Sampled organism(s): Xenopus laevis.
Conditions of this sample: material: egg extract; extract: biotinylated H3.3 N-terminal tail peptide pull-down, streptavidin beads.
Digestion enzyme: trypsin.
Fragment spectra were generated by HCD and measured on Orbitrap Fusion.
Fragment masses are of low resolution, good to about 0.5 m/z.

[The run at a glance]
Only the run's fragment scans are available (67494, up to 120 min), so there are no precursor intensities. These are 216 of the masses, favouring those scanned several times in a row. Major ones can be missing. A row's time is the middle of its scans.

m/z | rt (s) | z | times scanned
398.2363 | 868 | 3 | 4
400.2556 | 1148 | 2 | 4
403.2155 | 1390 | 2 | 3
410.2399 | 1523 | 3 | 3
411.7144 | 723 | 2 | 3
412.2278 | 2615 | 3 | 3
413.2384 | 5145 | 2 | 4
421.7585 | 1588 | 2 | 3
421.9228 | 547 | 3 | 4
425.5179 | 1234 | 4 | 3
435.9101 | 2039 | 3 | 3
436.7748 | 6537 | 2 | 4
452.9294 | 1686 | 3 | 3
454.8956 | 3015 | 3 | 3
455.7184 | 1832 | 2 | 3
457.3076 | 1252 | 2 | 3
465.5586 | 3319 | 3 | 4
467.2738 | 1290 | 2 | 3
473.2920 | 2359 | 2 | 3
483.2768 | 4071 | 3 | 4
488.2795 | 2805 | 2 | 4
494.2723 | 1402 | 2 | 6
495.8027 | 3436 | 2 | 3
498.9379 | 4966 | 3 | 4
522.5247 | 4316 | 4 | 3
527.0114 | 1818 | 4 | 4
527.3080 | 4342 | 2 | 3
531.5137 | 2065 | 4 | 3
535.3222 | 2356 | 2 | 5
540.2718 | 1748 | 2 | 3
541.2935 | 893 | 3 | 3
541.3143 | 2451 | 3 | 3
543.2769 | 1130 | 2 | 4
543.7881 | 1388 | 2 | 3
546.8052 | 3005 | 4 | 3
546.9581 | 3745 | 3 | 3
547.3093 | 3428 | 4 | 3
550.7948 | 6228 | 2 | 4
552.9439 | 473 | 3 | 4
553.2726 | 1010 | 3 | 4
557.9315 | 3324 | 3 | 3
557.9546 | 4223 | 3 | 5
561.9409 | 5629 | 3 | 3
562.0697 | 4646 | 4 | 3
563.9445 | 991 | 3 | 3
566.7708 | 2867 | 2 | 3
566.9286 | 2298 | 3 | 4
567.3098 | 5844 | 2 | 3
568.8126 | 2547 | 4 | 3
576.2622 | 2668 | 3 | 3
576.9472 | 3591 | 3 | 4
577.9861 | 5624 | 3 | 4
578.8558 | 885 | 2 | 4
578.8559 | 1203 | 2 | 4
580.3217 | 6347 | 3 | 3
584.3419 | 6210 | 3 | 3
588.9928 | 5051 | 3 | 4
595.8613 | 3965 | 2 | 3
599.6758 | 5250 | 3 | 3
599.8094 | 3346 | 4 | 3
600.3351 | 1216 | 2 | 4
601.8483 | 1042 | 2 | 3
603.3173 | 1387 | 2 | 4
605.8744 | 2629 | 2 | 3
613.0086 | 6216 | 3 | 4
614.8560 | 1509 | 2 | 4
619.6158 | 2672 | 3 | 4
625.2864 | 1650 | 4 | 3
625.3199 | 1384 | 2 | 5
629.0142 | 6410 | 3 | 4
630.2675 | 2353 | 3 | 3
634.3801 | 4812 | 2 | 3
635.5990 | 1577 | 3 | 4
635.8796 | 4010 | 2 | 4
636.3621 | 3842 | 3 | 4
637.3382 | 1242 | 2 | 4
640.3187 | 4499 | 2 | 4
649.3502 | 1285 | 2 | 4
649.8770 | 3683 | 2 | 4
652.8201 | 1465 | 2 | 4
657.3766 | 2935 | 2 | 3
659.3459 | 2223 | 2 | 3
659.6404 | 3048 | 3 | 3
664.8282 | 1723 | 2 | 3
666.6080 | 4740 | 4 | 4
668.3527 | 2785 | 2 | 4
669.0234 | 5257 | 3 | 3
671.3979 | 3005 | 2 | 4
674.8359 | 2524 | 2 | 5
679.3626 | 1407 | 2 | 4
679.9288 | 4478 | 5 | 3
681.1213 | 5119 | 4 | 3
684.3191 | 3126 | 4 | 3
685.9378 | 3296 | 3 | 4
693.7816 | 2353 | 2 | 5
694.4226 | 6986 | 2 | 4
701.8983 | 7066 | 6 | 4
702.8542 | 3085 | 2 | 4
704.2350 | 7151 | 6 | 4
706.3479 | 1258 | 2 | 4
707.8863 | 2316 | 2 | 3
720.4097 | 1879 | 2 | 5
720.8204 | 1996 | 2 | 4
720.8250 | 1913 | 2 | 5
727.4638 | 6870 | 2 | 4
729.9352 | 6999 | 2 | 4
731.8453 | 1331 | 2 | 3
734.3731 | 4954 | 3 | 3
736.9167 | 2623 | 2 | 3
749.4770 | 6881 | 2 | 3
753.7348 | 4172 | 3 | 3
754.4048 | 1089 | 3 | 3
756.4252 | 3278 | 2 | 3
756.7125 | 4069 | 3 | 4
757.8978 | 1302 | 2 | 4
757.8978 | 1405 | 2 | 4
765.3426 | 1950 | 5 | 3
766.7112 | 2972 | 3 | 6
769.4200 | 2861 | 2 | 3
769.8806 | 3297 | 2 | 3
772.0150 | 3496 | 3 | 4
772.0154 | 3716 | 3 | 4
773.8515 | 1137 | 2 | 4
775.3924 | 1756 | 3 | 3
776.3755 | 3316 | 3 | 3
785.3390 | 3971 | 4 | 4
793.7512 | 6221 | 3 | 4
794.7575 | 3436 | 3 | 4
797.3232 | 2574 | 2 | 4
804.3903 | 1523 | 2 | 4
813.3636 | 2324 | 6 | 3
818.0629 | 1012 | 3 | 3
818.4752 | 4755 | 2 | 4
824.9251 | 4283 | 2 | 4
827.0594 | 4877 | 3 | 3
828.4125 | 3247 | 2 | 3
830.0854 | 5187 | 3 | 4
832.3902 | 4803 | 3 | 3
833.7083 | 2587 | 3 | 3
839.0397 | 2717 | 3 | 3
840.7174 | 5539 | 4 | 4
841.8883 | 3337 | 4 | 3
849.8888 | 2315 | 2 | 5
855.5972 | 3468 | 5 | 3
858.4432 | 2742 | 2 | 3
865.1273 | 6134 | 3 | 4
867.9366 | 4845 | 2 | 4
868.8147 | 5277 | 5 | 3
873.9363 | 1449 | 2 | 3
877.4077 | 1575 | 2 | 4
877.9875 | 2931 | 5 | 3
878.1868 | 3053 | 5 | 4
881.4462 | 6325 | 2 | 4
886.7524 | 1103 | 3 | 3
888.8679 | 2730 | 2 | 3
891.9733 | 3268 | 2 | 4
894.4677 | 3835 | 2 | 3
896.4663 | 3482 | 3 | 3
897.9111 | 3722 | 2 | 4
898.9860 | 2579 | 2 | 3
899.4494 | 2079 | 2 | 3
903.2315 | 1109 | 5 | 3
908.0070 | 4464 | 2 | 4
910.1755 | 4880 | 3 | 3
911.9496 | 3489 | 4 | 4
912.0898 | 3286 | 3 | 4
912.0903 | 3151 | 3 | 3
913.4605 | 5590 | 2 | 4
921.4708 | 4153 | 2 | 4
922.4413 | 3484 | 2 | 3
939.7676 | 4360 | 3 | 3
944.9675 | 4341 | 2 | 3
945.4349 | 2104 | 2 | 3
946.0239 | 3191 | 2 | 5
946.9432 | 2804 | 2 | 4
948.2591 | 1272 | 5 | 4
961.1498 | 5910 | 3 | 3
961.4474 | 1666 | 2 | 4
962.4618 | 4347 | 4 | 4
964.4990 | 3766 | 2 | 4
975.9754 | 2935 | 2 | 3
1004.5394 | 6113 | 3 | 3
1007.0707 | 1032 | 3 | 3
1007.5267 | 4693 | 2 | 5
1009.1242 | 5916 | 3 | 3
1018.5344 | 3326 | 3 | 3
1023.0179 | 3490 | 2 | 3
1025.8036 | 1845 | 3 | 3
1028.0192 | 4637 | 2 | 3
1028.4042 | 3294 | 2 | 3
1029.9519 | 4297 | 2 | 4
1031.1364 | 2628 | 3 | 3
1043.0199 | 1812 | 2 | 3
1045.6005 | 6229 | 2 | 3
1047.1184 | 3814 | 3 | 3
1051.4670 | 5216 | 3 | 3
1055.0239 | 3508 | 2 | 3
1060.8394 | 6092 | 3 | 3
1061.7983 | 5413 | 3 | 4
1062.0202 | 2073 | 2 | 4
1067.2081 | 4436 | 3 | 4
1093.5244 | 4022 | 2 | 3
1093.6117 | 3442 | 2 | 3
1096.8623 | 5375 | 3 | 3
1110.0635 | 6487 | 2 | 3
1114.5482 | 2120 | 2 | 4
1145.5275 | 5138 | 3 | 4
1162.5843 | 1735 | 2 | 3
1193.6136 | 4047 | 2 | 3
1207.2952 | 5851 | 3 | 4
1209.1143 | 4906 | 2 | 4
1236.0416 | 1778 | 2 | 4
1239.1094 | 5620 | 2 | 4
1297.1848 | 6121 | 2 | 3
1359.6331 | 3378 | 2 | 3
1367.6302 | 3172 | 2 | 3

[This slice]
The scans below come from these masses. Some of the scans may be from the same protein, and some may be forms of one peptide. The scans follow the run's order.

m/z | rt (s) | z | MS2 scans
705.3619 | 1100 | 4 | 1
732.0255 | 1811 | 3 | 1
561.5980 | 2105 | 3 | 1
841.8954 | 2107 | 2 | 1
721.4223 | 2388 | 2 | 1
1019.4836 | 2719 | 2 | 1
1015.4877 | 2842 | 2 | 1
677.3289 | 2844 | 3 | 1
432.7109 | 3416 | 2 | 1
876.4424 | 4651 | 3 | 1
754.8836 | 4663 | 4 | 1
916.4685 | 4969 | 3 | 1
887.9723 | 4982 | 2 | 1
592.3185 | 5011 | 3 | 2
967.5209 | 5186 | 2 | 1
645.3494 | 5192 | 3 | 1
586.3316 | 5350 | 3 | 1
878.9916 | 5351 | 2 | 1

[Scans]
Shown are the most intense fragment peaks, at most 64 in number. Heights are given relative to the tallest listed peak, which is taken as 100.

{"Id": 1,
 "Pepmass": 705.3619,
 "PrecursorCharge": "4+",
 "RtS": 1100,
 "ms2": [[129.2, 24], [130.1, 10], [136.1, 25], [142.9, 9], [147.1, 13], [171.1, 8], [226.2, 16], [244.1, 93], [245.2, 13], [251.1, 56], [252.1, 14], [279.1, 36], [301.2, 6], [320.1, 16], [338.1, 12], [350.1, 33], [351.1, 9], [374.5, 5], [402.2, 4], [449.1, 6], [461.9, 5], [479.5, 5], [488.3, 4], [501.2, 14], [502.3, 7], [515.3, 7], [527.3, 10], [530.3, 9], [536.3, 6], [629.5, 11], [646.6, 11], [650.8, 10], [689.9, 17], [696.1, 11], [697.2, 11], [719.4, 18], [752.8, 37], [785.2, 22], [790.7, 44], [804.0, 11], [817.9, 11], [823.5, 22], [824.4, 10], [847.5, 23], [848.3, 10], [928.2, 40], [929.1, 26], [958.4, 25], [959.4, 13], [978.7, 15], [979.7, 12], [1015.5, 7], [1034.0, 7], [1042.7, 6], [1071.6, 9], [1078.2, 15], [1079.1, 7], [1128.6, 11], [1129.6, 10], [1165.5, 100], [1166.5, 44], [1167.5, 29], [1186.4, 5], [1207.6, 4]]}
Peak labels: y1+ +K at 147.1, y5+ at 501.2, y9+ at 1015.5, y16++ at 928.2, y17++ +T at 978.7, y18++ +Q at 1042.7, y19++ +A at 1078.2, y19+++ at 719.4, y20++ +T at 1128.6, y20+++ at 752.8, y21+++ +L at 790.7, y22+++ +V at 823.5, b2+ +DY at 279.1, b3+ +A at 350.1, b4+ +V at 449.1, b21++ at 1207.6, y1-H2O+ at 129.2, a2+ at 251.1, y6+ or y11++ at 629.5, Imm-Y at 136.1, b3+ M+1 at 351.1
Hits:
1. DYAVLTAQTPQKEDQNEEKKPGLSK as its M+1 isotope | 0.99

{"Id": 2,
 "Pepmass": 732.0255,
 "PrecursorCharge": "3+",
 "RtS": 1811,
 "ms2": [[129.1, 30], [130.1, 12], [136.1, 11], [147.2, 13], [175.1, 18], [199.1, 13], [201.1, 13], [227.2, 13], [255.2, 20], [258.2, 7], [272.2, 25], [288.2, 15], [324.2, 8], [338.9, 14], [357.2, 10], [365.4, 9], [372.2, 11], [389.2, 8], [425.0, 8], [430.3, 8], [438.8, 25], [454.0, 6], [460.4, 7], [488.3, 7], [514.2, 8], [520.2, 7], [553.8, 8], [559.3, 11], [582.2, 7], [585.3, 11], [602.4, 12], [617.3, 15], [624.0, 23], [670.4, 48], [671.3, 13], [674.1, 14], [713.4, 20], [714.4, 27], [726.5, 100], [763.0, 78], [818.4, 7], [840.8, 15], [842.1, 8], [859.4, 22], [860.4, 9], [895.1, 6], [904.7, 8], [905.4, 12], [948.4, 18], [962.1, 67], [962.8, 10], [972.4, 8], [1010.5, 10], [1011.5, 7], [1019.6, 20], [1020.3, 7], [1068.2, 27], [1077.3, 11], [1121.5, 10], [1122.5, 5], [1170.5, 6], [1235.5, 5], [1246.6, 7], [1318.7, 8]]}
Peak labels: y1+ +R at 175.1, y2+ +P at 272.2, y4+ +QN at 514.2, y6+ +GV at 670.4, y8+ +YD at 948.4, y11+ +LQE at 1318.7, y17++ at 1019.6, b4+ at 520.2, b5++ +R at 338.9, b7++ +AE at 438.8, b9++ +LQ at 559.3, b10+ +E at 1246.6, b10++ at 624.0, b12++ +YD at 763.0, b14++ +GV at 840.8, b15++ +Q at 905.4, b7-NH3+ at 859.4, b8-NH3+ at 972.4, a1+ at 129.1, y2-NH3+ or b2-NH3+ at 255.2, b17+++ or y17-H2O+++ at 674.1, y16++ or b16++ at 962.1, b17++ or y17-H2O++ at 1010.5, Imm-Y at 136.1, y6+ M+1 at 671.3, b7-NH3+ M+1 at 860.4
Hits:
1. RDFTRAELQEYDGVQNPR | 0.99

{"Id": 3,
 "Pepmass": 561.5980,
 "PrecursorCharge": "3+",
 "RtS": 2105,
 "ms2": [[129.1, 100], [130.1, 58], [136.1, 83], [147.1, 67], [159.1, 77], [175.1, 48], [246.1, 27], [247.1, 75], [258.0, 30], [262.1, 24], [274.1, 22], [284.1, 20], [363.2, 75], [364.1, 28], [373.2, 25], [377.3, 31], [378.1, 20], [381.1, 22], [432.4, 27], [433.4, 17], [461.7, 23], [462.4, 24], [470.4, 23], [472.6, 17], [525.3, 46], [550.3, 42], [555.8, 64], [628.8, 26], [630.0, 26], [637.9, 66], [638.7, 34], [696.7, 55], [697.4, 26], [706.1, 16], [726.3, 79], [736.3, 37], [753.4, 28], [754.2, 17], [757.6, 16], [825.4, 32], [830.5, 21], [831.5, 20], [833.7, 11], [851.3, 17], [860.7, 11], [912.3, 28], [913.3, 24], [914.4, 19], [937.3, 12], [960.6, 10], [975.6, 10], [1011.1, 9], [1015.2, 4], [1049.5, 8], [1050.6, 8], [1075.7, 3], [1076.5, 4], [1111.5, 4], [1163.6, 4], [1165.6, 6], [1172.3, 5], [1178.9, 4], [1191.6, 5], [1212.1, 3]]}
Peak labels: y1+ +K at 147.1, y6+ at 726.3, y7+ +W at 912.3, y8+ +H at 1049.5, y8++ at 525.3, y9+ +N at 1163.6, y11++ +VE at 696.7, y1-H2O+ at 129.1, b2-H2O+ at 274.1, b3-H2O+ at 373.2, b6-H2O+ at 753.4, b6-H2O++ at 377.3, b7-H2O++ at 470.4, y3+ or a3+ at 363.2, precursor-H2O+++ at 555.8, Imm-Y at 136.1, Imm-W at 159.1, b6-H2O+ M+1 at 754.2
Hits:
1. QYVENHWYSLSEK | 0.99

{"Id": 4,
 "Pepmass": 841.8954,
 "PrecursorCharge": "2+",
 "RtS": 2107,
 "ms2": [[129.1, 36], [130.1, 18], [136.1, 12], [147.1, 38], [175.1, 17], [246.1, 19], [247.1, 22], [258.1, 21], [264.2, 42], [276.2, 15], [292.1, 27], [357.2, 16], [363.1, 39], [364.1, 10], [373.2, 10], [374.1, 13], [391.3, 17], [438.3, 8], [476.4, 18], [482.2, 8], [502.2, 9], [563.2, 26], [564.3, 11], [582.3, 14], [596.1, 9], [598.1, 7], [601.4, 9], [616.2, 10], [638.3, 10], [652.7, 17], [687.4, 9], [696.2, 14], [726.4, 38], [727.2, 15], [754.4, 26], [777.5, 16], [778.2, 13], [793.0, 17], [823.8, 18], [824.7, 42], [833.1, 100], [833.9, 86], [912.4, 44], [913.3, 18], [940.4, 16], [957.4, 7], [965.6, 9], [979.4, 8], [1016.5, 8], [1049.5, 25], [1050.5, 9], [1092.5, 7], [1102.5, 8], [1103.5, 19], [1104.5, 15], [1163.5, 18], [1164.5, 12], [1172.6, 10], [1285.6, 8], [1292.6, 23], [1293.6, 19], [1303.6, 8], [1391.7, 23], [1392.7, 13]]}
Same neutral mass as scan 3, at another charge and at about the same time. Recurring here: that scan's y1+, y6+, y7+, y8+ and y9+.
Peak labels: y1+ +K at 147.1, y2+ +E at 276.2, y4+ +LS at 476.4, y5+ +S at 563.2, y6+ +Y at 726.4, y7+ +W at 912.4, y8+ +H at 1049.5, y9+ +N at 1163.5, y9++ at 582.3, y10+ +E at 1292.6, y11+ +V at 1391.7, b2+ +QY at 292.1, b3+ +V at 391.3, b7+ at 957.4, y1-H2O+ at 129.1, y2-H2O+ at 258.1, b3-H2O+ at 373.2, b3-NH3+ at 374.1, b4-H2O+ at 502.2, b5-H2O+ at 616.2, b6-NH3+ at 754.4, b7-NH3+ at 940.4, b8-H2O+ at 1102.5, b8-NH3+ at 1103.5, b10-NH3+ at 1303.6, a2+ at 264.2, a8+ at 1092.5, y3+ or a3+ at 363.1, precursor-H2O++ at 833.1, Imm-Y at 136.1, y5+ M+1 at 564.3, y6+ M+1 at 727.2, y7+ M+1 at 913.3, y8+ M+1 at 1050.5, b8-NH3+ M+1 at 1104.5, y9+ M+1 at 1164.5, y10+ M+1 at 1293.6, y11+ M+1 at 1392.7
Hits:
1. QYVENHWYSLSEK | 0.99

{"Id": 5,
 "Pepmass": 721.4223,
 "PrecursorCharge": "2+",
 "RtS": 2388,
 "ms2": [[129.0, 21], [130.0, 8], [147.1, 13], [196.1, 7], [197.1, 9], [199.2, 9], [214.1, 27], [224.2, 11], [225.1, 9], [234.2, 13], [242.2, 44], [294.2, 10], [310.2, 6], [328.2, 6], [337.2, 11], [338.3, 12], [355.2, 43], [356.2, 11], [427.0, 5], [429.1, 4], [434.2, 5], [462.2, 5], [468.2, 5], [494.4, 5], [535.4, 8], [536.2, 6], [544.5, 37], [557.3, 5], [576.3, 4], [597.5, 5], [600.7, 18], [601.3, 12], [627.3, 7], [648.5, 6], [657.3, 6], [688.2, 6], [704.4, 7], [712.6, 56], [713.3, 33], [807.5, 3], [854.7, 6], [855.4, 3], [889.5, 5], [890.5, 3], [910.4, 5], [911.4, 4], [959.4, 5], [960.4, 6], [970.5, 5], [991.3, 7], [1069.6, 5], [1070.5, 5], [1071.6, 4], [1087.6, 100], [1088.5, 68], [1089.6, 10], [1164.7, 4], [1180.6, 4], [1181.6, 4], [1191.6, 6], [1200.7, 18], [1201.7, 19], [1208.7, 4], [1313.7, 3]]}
Peak labels: y1+ +K at 147.1, y2+ +S at 234.2, y8+ at 889.5, y10+ +PT at 1087.6, y10++ at 544.5, y11+ +L at 1200.7, y11++ at 600.7, y12+ +L at 1313.7, y12++ at 657.3, b2+ +QL at 242.2, b3+ +L at 355.2, b11+ at 1208.7, y1-H2O+ at 129.0, y10-H2O+ at 1069.6, y10-NH3+ at 1070.5, b2-H2O+ at 224.2, b3-H2O+ at 337.2, b3-NH3+ at 338.3, a2+ at 214.1, y10-H2O++ or b5-H2O+ at 535.4, precursor-H2O++ at 712.6, precursor-NH3++ at 713.3, b3+ M+1 at 356.2, y10-NH3+ M+1 at 1071.6, y10+ M+1 at 1088.5
Hits:
1. QLLPTGLRESISK | 0.99

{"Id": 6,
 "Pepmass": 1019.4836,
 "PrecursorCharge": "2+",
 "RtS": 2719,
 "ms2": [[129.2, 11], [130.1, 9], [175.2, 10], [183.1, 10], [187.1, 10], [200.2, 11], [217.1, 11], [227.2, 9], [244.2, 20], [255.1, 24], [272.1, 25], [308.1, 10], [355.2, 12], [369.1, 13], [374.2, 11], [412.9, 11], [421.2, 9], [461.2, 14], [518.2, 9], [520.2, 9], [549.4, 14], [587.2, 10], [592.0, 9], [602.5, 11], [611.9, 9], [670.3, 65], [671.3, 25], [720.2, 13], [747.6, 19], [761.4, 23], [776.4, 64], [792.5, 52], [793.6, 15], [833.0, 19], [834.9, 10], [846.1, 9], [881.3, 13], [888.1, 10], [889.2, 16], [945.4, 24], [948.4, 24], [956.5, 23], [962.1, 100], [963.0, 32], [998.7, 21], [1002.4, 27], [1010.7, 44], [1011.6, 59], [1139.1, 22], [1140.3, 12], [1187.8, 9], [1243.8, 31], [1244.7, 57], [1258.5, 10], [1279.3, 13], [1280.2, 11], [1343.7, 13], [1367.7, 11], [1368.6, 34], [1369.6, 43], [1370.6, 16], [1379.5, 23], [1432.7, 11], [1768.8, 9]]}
Against scan 2, the neutral mass is about 156.10 Da lighter. The peaks in common include scan 2's y1+, y2+, y6+ and y8+.
Peak labels: y1+ +R at 175.2, y2+ +P at 272.1, y6+ at 670.3, y8+ +YD at 948.4, y16++ at 962.1, b4+ at 520.2, b6+ +AE at 720.2, b11+ at 1368.6, y2-NH3+ at 255.1, y3-NH3+ at 369.1, precursor-H2O++ at 1010.7, y6+ M+1 at 671.3
Hits:
1. DFTRAELQEYDGVQNPR | 0.99

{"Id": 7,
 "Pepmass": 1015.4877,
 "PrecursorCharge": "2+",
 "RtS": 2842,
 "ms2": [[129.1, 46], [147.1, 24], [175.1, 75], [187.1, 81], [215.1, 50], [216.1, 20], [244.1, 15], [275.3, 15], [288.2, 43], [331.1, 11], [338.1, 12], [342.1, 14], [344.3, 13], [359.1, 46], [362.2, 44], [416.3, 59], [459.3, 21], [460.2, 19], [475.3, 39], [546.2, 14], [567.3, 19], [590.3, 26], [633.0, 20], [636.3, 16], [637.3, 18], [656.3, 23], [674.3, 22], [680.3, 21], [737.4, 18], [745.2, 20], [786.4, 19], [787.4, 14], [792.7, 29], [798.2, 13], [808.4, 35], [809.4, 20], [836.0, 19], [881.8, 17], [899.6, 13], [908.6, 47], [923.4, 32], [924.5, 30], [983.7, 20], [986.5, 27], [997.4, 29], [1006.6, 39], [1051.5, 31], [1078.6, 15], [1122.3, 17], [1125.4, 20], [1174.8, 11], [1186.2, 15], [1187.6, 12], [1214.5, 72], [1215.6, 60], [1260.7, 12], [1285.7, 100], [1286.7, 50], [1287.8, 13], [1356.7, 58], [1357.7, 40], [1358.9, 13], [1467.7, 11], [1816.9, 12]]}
Peak labels: y1+ +K at 147.1, y2+ +K at 275.3, y3+ +S at 362.2, y4+ +I at 475.3, y5+ +D at 590.3, y6+ +F at 737.4, y7+ +A at 808.4, y8+ +D at 923.4, y9+ +Q at 1051.5, y10+ +Y at 1214.5, y11+ +A at 1285.7, y12+ +A at 1356.7, y14++ +SQ at 786.4, y16++ +ED at 908.6, b2+ +TI at 215.1, b4+ +ED at 459.3, b5+ +S at 546.2, b6+ +Q at 674.3, b7+ +A at 745.2, y1-H2O+ at 129.1, y13-NH3+ at 1467.7, y16-H2O++ at 899.6, b6-H2O+ at 656.3, b8-H2O+ at 798.2, a2+ at 187.1, b3+ or y3-H2O+ at 344.3, precursor-H2O++ at 1006.6, y7+ M+1 at 809.4, y10+ M+1 at 1215.6, y11+ M+1 at 1286.7, y12+ M+1 at 1357.7
Hits:
1. TIEDSQAAYQDAFDISKK | 0.99

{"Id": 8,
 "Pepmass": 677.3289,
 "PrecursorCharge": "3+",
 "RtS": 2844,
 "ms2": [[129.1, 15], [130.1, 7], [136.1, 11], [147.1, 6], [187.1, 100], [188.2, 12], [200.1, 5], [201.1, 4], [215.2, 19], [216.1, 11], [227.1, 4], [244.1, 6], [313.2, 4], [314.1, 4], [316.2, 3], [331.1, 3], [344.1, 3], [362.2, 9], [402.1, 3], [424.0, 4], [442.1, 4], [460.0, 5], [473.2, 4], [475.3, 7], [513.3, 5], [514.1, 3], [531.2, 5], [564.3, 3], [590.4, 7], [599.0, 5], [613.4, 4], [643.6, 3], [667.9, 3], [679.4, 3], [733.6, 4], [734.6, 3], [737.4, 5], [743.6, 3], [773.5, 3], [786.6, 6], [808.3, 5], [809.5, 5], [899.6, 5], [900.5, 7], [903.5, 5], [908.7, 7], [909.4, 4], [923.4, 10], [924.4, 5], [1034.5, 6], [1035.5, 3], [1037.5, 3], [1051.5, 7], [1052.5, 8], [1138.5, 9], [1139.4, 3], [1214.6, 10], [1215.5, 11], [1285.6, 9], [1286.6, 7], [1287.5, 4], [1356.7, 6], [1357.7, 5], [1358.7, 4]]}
The same neutral mass as scan 7, in a different charge state and at about the same time. The peaks in common include scan 7's y5+, y6+, y8+, y9+, y10+, y11+, y12+ and y14++.
Peak labels: y1+ +K at 147.1, y3+ +SK at 362.2, y4+ +I at 475.3, y5+ +D at 590.4, y6+ +F at 737.4, y8+ +DA at 923.4, y9+ +Q at 1051.5, y10+ +Y at 1214.6, y11+ +A at 1285.6, y12+ +A at 1356.7, y14++ +SQ at 786.6, b2+ +TI at 215.2, b3+ +E at 344.1, y1-H2O+ at 129.1, y9-NH3+ at 1034.5, a2+ at 187.1, a3+ at 316.2, Imm-Y at 136.1, y8+ M+1 at 924.4, y9-NH3+ M+1 at 1035.5, y11+ M+1 at 1286.6, y12+ M+1 at 1357.7
Hits:
1. TIEDSQAAYQDAFDISKK | 0.99

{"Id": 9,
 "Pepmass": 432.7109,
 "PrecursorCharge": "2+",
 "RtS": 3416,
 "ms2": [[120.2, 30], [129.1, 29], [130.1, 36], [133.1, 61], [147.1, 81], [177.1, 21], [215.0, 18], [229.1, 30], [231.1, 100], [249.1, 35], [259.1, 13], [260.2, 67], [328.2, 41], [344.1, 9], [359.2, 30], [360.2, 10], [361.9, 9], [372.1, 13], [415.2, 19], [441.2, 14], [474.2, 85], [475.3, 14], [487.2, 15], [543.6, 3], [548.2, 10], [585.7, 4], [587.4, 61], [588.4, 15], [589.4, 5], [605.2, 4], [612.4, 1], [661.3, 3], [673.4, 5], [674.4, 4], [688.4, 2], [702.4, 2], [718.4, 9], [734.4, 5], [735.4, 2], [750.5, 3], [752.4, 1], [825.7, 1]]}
Peak labels: y1+ +K at 147.1, y2+ +I at 260.2, b2+ +ET at 231.1, b3+ +Q at 359.2, b4+ +D at 474.2, b5+ +M at 605.2, y1-H2O+ at 129.1, y1-NH3+ at 130.1, b6+ or y6-NH3+ at 718.4, b3+ M+1 at 360.2, b4+ M+1 at 475.3
Hits:
1. ETQDMIK | 0.98

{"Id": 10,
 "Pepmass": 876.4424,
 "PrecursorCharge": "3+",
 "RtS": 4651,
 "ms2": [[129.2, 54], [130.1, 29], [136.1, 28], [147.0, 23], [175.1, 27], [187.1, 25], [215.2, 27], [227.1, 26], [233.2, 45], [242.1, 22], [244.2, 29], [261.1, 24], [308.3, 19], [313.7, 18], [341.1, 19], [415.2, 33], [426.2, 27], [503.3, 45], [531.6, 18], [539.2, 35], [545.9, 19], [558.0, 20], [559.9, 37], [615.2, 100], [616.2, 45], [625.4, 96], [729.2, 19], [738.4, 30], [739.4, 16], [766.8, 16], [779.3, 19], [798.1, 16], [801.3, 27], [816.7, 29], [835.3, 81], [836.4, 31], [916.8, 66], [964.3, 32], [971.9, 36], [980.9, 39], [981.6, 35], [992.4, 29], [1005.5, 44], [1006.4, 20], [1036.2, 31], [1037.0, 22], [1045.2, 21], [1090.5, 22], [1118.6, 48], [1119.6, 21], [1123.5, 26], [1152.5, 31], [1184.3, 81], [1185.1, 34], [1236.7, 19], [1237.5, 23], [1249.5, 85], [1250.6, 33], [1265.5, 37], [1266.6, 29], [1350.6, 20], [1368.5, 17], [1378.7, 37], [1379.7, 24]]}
Peak labels: y1+ +R at 175.1, y6+ at 738.4, y7+ +P at 835.3, y8+ +E at 964.3, y10+ +GM at 1152.5, y11+ +P at 1249.5, y21++ at 1184.3, b2+ +FI at 261.1, b11+ at 1265.5, b12+ +I at 1378.7, b14++ +PG at 766.8, b10-H2O+ at 1118.6, a2+ at 233.2, y11++ or y5+ at 625.4, Imm-Y at 136.1, y6+ M+1 at 739.4, y7+ M+1 at 836.4, b10-H2O+ M+1 at 1119.6, y11+ M+1 at 1250.6, b11+ M+1 at 1266.6, b12+ M+1 at 1379.7
Hits:
1. FIPPVREEAPEIPGMEPITYADR | 0.98

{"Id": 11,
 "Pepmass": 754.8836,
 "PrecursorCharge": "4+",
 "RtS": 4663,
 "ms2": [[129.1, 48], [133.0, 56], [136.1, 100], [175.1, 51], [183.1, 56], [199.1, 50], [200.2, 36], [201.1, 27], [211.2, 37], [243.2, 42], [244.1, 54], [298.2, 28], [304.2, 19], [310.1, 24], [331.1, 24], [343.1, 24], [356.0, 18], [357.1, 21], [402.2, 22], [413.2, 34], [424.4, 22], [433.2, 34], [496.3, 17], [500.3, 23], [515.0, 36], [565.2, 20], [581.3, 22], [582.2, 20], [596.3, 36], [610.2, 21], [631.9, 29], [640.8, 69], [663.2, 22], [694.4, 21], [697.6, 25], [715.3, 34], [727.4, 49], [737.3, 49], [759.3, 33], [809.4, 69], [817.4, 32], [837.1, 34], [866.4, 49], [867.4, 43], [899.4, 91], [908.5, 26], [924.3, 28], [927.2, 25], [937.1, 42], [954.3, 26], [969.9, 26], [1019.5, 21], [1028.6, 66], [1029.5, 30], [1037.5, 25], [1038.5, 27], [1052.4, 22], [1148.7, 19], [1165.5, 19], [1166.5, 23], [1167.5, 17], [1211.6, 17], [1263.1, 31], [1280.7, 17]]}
Peak labels: y1+ +R at 175.1, y2+ +E at 304.2, y3+ +E at 433.2, y4+ +Y at 596.3, y6+ +NV at 809.4, y7+ +V at 908.5, y8+ +E at 1037.5, y9+ +Q at 1165.5, b8+ at 1028.6, b8++ at 515.0, y8-H2O+ at 1019.5, Imm-Y at 136.1, b8+ M+1 at 1029.5
Hits:
1. EHRLESLYPISPSIDLQEVNVYEER as its M+1 isotope | 0.99

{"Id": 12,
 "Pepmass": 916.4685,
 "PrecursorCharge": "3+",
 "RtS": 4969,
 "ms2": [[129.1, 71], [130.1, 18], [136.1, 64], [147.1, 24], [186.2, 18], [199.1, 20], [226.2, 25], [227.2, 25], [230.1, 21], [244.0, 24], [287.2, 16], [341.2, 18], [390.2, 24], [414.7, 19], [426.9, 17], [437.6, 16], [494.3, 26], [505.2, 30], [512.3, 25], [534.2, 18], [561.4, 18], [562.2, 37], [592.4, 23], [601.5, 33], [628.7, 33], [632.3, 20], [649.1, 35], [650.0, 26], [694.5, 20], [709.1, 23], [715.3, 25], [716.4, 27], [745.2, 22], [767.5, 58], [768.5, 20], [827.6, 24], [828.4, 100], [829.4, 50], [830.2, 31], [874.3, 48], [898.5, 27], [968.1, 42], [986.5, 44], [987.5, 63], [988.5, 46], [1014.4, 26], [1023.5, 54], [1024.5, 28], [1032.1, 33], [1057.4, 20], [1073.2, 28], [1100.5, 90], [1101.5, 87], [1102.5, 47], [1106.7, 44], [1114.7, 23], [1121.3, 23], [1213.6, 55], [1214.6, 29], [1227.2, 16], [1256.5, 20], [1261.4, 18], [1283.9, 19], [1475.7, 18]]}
Peak labels: y3+ +NTR at 390.2, y4+ +D at 505.2, y7+ +PLI at 828.4, y7++ at 414.7, y9+ +AS at 986.5, y11+ +LN at 1213.6, b5+ at 562.2, b8+ +SPQ at 874.3, b9+ +I at 987.5, b11++ +IT at 601.5, b14++ +ANF at 767.5, b3-H2O+ at 244.0, b23-H2O++ at 1227.2, a2+ at 147.1, a5+ at 534.2, b9++ or y9++ at 494.3, b10+ or y10+ at 1100.5, Imm-Y at 136.1, y7+ M+1 at 829.4, b9+ M+1 at 988.5, y11+ M+1 at 1214.6
Hits:
1. SSSHYSPQIITANFLNASPLIDNTR as its M+1 isotope | 0.85
2. SSSHYSPQIITANFLN(+0.98)ASPLIDNTR | 0.05
A deamidated peptide is hard to tell from a heavier isotope of the unmodified one.

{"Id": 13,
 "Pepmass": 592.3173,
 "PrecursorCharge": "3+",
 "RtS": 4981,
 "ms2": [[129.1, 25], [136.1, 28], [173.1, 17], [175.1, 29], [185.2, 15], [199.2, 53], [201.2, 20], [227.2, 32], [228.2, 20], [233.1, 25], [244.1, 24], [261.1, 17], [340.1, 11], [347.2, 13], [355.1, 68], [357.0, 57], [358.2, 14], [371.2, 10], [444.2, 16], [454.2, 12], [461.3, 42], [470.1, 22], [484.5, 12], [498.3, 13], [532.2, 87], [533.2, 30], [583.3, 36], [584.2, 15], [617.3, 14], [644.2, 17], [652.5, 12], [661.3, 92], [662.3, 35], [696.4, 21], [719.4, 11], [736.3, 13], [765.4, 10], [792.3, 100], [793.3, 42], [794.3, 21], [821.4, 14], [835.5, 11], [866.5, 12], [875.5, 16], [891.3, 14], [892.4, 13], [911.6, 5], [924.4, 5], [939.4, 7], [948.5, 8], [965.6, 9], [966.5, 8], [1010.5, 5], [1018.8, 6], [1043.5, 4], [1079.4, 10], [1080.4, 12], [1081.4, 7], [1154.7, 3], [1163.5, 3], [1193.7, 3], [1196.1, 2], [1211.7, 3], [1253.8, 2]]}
Peak labels: y1+ +R at 175.1, y3+ +AT at 347.2, y4+ +N at 461.3, y5+ +A at 532.2, y6+ +E at 661.3, y7+ +M at 792.3, y8+ +V at 891.3, y10+ +ST at 1079.4, b2+ +LI at 227.2, b3+ +I at 340.1, b4+ +N at 454.2, b5+ +E at 583.3, b6+ +L at 696.4, y4-NH3+ at 444.2, y6-NH3+ at 644.2, y12-H2O++ at 652.5, b7-H2O+ at 765.4, b9-H2O+ at 965.6, a2+ at 199.2, y5+ M+1 at 533.2, b5+ M+1 at 584.2, y6+ M+1 at 662.3, y7+ M+1 at 793.3
Hits:
1. LIINELSTVMEANATR | 0.99

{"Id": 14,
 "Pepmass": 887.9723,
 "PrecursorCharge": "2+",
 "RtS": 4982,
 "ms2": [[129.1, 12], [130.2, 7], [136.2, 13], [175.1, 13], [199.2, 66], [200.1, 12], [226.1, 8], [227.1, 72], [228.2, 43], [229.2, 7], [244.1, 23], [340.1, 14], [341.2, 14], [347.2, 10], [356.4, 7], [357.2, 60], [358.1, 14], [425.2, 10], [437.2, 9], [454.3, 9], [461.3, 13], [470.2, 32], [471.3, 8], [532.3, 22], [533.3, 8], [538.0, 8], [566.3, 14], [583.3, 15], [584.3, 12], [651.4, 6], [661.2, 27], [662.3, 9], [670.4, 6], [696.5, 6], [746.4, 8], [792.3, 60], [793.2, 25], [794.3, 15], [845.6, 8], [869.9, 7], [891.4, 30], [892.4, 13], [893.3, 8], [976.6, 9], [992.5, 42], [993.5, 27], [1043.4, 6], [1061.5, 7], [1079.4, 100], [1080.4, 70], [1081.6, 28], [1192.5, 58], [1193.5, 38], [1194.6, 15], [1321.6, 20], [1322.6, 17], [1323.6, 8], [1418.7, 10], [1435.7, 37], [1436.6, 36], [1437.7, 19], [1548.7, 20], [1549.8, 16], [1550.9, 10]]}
The same neutral mass as scan 13, in a different charge state and at about the same time. Shared peaks include that scan's y1+, y3+, y4+, y5+, y6+, y7+, y8+ and y10+.
Peak labels: y1+ +R at 175.1, y3+ +AT at 347.2, y4+ +N at 461.3, y5+ +A at 532.3, y6+ +E at 661.2, y7+ +M at 792.3, y8+ +V at 891.4, y9+ +T at 992.5, y10+ +S at 1079.4, y11+ +L at 1192.5, y12+ +E at 1321.6, y13+ +N at 1435.7, y14+ +I at 1548.7, b2+ +LI at 227.1, b3+ +I at 340.1, b4+ +N at 454.3, b5+ +E at 583.3, b6+ +L at 696.5, y10-H2O+ at 1061.5, y13-NH3+ at 1418.7, b4-NH3+ at 437.2, b5-NH3+ at 566.3, a2+ at 199.2, y5+ M+1 at 533.3, y6+ M+1 at 662.3, y7+ M+1 at 793.2, y8+ M+1 at 892.4, y9+ M+1 at 993.5, y10+ M+1 at 1080.4, y11+ M+1 at 1193.5, y12+ M+1 at 1322.6, y13+ M+1 at 1436.6, y14+ M+1 at 1549.8
Hits:
1. LIINELSTVMEANATR | 0.99

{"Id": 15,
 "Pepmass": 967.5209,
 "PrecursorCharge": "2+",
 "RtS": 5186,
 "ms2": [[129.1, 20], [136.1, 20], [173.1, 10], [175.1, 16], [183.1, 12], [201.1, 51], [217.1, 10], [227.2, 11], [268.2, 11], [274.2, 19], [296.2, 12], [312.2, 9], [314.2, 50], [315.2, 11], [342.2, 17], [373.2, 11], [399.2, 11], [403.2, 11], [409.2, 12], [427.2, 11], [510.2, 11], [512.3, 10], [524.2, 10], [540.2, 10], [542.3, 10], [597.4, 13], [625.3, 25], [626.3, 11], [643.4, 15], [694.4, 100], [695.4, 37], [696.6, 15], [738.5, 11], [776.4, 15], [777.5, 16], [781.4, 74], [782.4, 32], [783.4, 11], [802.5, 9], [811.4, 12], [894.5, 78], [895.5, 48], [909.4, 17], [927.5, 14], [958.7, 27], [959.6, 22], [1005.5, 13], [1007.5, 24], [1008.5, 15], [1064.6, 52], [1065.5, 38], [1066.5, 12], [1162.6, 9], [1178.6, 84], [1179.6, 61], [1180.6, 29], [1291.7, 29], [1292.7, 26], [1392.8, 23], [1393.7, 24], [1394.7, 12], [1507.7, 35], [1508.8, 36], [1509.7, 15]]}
Peak labels: y1+ +R at 175.1, y2+ +V at 274.2, y3+ +E at 403.2, y4+ +H at 540.2, y5+ +G at 597.4, y6+ +P at 694.4, y7+ +S at 781.4, y8+ +L at 894.5, y9+ +I at 1007.5, y10+ +G at 1064.6, y11+ +N at 1178.6, y12+ +L at 1291.7, y13+ +T at 1392.8, y14+ +D at 1507.7, b2+ +EA at 201.1, b3+ +L at 314.2, b4+ +L at 427.2, b5+ +D at 542.3, b6+ +T at 643.4, b9+ +LNG at 927.5, b2-H2O+ at 183.1, b3-H2O+ at 296.2, b4-H2O+ at 409.2, b5-H2O+ at 524.2, b6-H2O+ at 625.3, b7-H2O+ at 738.5, b9-H2O+ at 909.4, a2+ at 173.1, a4+ at 399.2, precursor-H2O++ at 958.7, b6-H2O+ M+1 at 626.3, y6+ M+1 at 695.4, y7+ M+1 at 782.4, y8+ M+1 at 895.5, y9+ M+1 at 1008.5, y10+ M+1 at 1065.5, y11+ M+1 at 1179.6, y12+ M+1 at 1292.7, y13+ M+1 at 1393.7, y14+ M+1 at 1508.8
Hits:
1. EALLDTLNGILSPGHEVR | 0.99

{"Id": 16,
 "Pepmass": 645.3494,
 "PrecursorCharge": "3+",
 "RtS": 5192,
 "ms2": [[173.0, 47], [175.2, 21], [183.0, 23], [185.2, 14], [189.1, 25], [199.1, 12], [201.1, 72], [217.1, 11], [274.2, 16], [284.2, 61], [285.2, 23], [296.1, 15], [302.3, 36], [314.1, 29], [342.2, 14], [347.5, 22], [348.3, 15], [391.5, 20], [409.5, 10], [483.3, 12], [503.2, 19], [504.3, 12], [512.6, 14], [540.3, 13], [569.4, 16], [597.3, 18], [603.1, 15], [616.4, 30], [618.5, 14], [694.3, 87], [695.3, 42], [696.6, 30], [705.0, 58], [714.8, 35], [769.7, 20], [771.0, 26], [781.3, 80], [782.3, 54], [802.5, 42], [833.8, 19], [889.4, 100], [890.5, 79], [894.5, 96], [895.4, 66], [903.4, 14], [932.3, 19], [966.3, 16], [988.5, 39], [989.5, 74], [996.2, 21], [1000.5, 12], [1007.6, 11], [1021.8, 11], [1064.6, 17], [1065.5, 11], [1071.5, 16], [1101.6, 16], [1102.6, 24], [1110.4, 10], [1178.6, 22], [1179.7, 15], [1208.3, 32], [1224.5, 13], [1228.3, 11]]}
The same neutral mass as scan 15, in a different charge state and at about the same time. Recurring here: that scan's y4+, y5+, y6+, y7+, y8+, y9+, y10+ and y11+.
Peak labels: y1+ +R at 175.2, y2+ +V at 274.2, y4+ +HE at 540.3, y5+ +G at 597.3, y6+ +P at 694.3, y7+ +S at 781.3, y8+ +L at 894.5, y9+ +I at 1007.6, y10+ +G at 1064.6, y11+ +N at 1178.6, y17++ at 903.4, b2+ +EA at 201.1, b3+ +L at 314.1, b2-H2O+ at 183.0, b3-H2O+ at 296.1, a2+ at 173.0, y6+ M+1 at 695.3, y8+ M+1 at 895.4, y10+ M+1 at 1065.5, y11+ M+1 at 1179.7
Hits:
1. EALLDTLNGILSPGHEVR | 0.99

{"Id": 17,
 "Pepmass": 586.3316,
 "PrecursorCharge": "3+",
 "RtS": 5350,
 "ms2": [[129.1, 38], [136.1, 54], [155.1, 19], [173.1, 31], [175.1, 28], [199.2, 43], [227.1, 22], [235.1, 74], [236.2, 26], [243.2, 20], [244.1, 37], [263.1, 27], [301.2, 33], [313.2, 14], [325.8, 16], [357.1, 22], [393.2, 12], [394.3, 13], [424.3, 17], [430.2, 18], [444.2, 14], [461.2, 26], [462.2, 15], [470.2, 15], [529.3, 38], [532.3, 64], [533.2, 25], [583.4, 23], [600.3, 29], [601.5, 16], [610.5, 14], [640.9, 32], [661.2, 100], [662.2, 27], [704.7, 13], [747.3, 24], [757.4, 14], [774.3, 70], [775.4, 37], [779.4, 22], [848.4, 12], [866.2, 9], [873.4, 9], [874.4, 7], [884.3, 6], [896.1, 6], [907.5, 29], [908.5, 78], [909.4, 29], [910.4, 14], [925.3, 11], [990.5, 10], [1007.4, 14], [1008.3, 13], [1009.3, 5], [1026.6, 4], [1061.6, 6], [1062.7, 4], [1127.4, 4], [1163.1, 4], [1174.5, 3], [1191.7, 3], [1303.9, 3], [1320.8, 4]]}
Peak labels: y1+ +R at 175.1, y4+ +NAT at 461.2, y5+ +A at 532.3, y6+ +E at 661.2, y7+ +I at 774.3, y8+ +V at 873.4, y10+ +ST at 1061.6, y11+ +L at 1174.5, b2+ +LI at 227.1, b5+ +INE at 583.4, y4-NH3+ at 444.2, a2+ at 199.2, y5+ M+1 at 533.2, y6+ M+1 at 662.2, y7+ M+1 at 775.4, y10+ M+1 at 1062.7
Hits:
1. LIINELSTVIEANATR | 0.99

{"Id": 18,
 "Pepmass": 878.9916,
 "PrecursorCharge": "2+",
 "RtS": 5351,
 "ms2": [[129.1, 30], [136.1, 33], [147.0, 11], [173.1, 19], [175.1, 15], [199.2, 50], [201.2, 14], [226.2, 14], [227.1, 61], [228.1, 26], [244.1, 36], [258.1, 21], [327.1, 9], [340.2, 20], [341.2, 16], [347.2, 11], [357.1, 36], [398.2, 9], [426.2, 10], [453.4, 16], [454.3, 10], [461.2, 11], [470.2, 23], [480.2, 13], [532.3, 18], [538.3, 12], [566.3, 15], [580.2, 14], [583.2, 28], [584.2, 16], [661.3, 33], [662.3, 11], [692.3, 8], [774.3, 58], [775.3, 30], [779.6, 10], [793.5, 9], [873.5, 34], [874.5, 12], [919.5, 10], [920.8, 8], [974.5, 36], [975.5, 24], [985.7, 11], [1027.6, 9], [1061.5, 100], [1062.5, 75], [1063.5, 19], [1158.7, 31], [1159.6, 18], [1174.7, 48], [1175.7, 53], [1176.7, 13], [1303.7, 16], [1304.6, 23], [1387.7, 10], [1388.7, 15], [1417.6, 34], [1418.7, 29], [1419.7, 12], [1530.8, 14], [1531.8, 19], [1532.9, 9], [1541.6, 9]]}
Same neutral mass as scan 17, at another charge and at about the same time. The peaks in common include scan 17's y1+, y4+, y5+, y6+, y7+, y8+, y10+ and y11+.
Peak labels: y1+ +R at 175.1, y3+ +AT at 347.2, y4+ +N at 461.2, y5+ +A at 532.3, y6+ +E at 661.3, y7+ +I at 774.3, y8+ +V at 873.5, y9+ +T at 974.5, y10+ +S at 1061.5, y11+ +L at 1174.7, y12+ +E at 1303.7, y13+ +N at 1417.6, y14+ +I at 1530.8, b2+ +LI at 227.1, b3+ +I at 340.2, b4+ +N at 454.3, b5+ +E at 583.2, y2-H2O+ at 258.1, b5-NH3+ at 566.3, a2+ at 199.2, a4+ at 426.2, y6+ M+1 at 662.3, y7+ M+1 at 775.3, y8+ M+1 at 874.5, y9+ M+1 at 975.5, y10+ M+1 at 1062.5, y13+ M+1 at 1418.7
Hits:
1. LIINELSTVIEANATR | 0.99

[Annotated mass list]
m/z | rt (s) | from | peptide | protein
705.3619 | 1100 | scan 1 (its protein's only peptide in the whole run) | DYAVLTAQTPQKEDQNEEKKPGLSK as its M+1 isotope | odr4 (rests on one peptide)
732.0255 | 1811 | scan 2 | RDFTRAELQEYDGVQNPR | pgrmc1.L
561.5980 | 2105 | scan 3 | QYVENHWYSLSEK | a variant or close relative of ipo9.S
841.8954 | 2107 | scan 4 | QYVENHWYSLSEK | a variant or close relative of ipo9.S
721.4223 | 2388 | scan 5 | QLLPTGLRESISK | ipo9.S
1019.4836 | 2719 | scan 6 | DFTRAELQEYDGVQNPR | pgrmc1.L
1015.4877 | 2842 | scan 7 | TIEDSQAAYQDAFDISKK | ywhaq.L
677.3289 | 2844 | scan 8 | TIEDSQAAYQDAFDISKK | ywhaq.L
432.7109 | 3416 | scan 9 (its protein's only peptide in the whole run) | ETQDMIK | Galactose-3-O-sulfotransferase 2 (A0A1L8GB73) (rests on one peptide)
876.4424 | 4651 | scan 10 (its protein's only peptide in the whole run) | FIPPVREEAPEIPGMEPITYADR | Large ribosomal subunit protein mL37 (Q0D269) (rests on one peptide)
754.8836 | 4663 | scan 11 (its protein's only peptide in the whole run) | EHRLESLYPISPSIDLQEVNVYEER as its M+1 isotope | Large ribosomal subunit protein mL37 (Q0D269) (rests on one peptide)
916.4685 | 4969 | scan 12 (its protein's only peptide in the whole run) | SSSHYSPQIITANFLNASPLIDNTR as its M+1 isotope | odr4 (rests on one peptide)
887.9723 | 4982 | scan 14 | LIINELSTVMEANATR | a variant or close relative of ipo9.S
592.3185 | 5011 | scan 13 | LIINELSTVMEANATR | a variant or close relative of ipo9.S
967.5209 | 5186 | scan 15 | EALLDTLNGILSPGHEVR | ipo9.S
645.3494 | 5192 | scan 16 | EALLDTLNGILSPGHEVR | ipo9.S
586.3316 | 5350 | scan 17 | LIINELSTVIEANATR | ipo9.S
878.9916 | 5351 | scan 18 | LIINELSTVIEANATR | ipo9.S

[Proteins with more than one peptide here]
- Scans 1 and 12: 2 peptides of Protein odr-4 homolog (odr4, A3KNB6). These scans cover residues 39-63 and 243-267 of its 446 residues.
- Scans 2 and 6: 2 peptides of Membrane-associated progesterone receptor component 1 (pgrmc1.L, Q6GQL5). These scans cover residues 52-69 of its 177 residues.
- Scans 3, 4, 5, 13, 14, 15, 16, 17 and 18: 5 peptides of Importin-9 (ipo9.S, A0A1L8H7C4) or of its close relatives.
- Scans 10 and 11: 2 peptides of Large ribosomal subunit protein mL37 (LOC733390, Q0D269). These scans cover residues 35-57 and 244-268 of its 416 residues.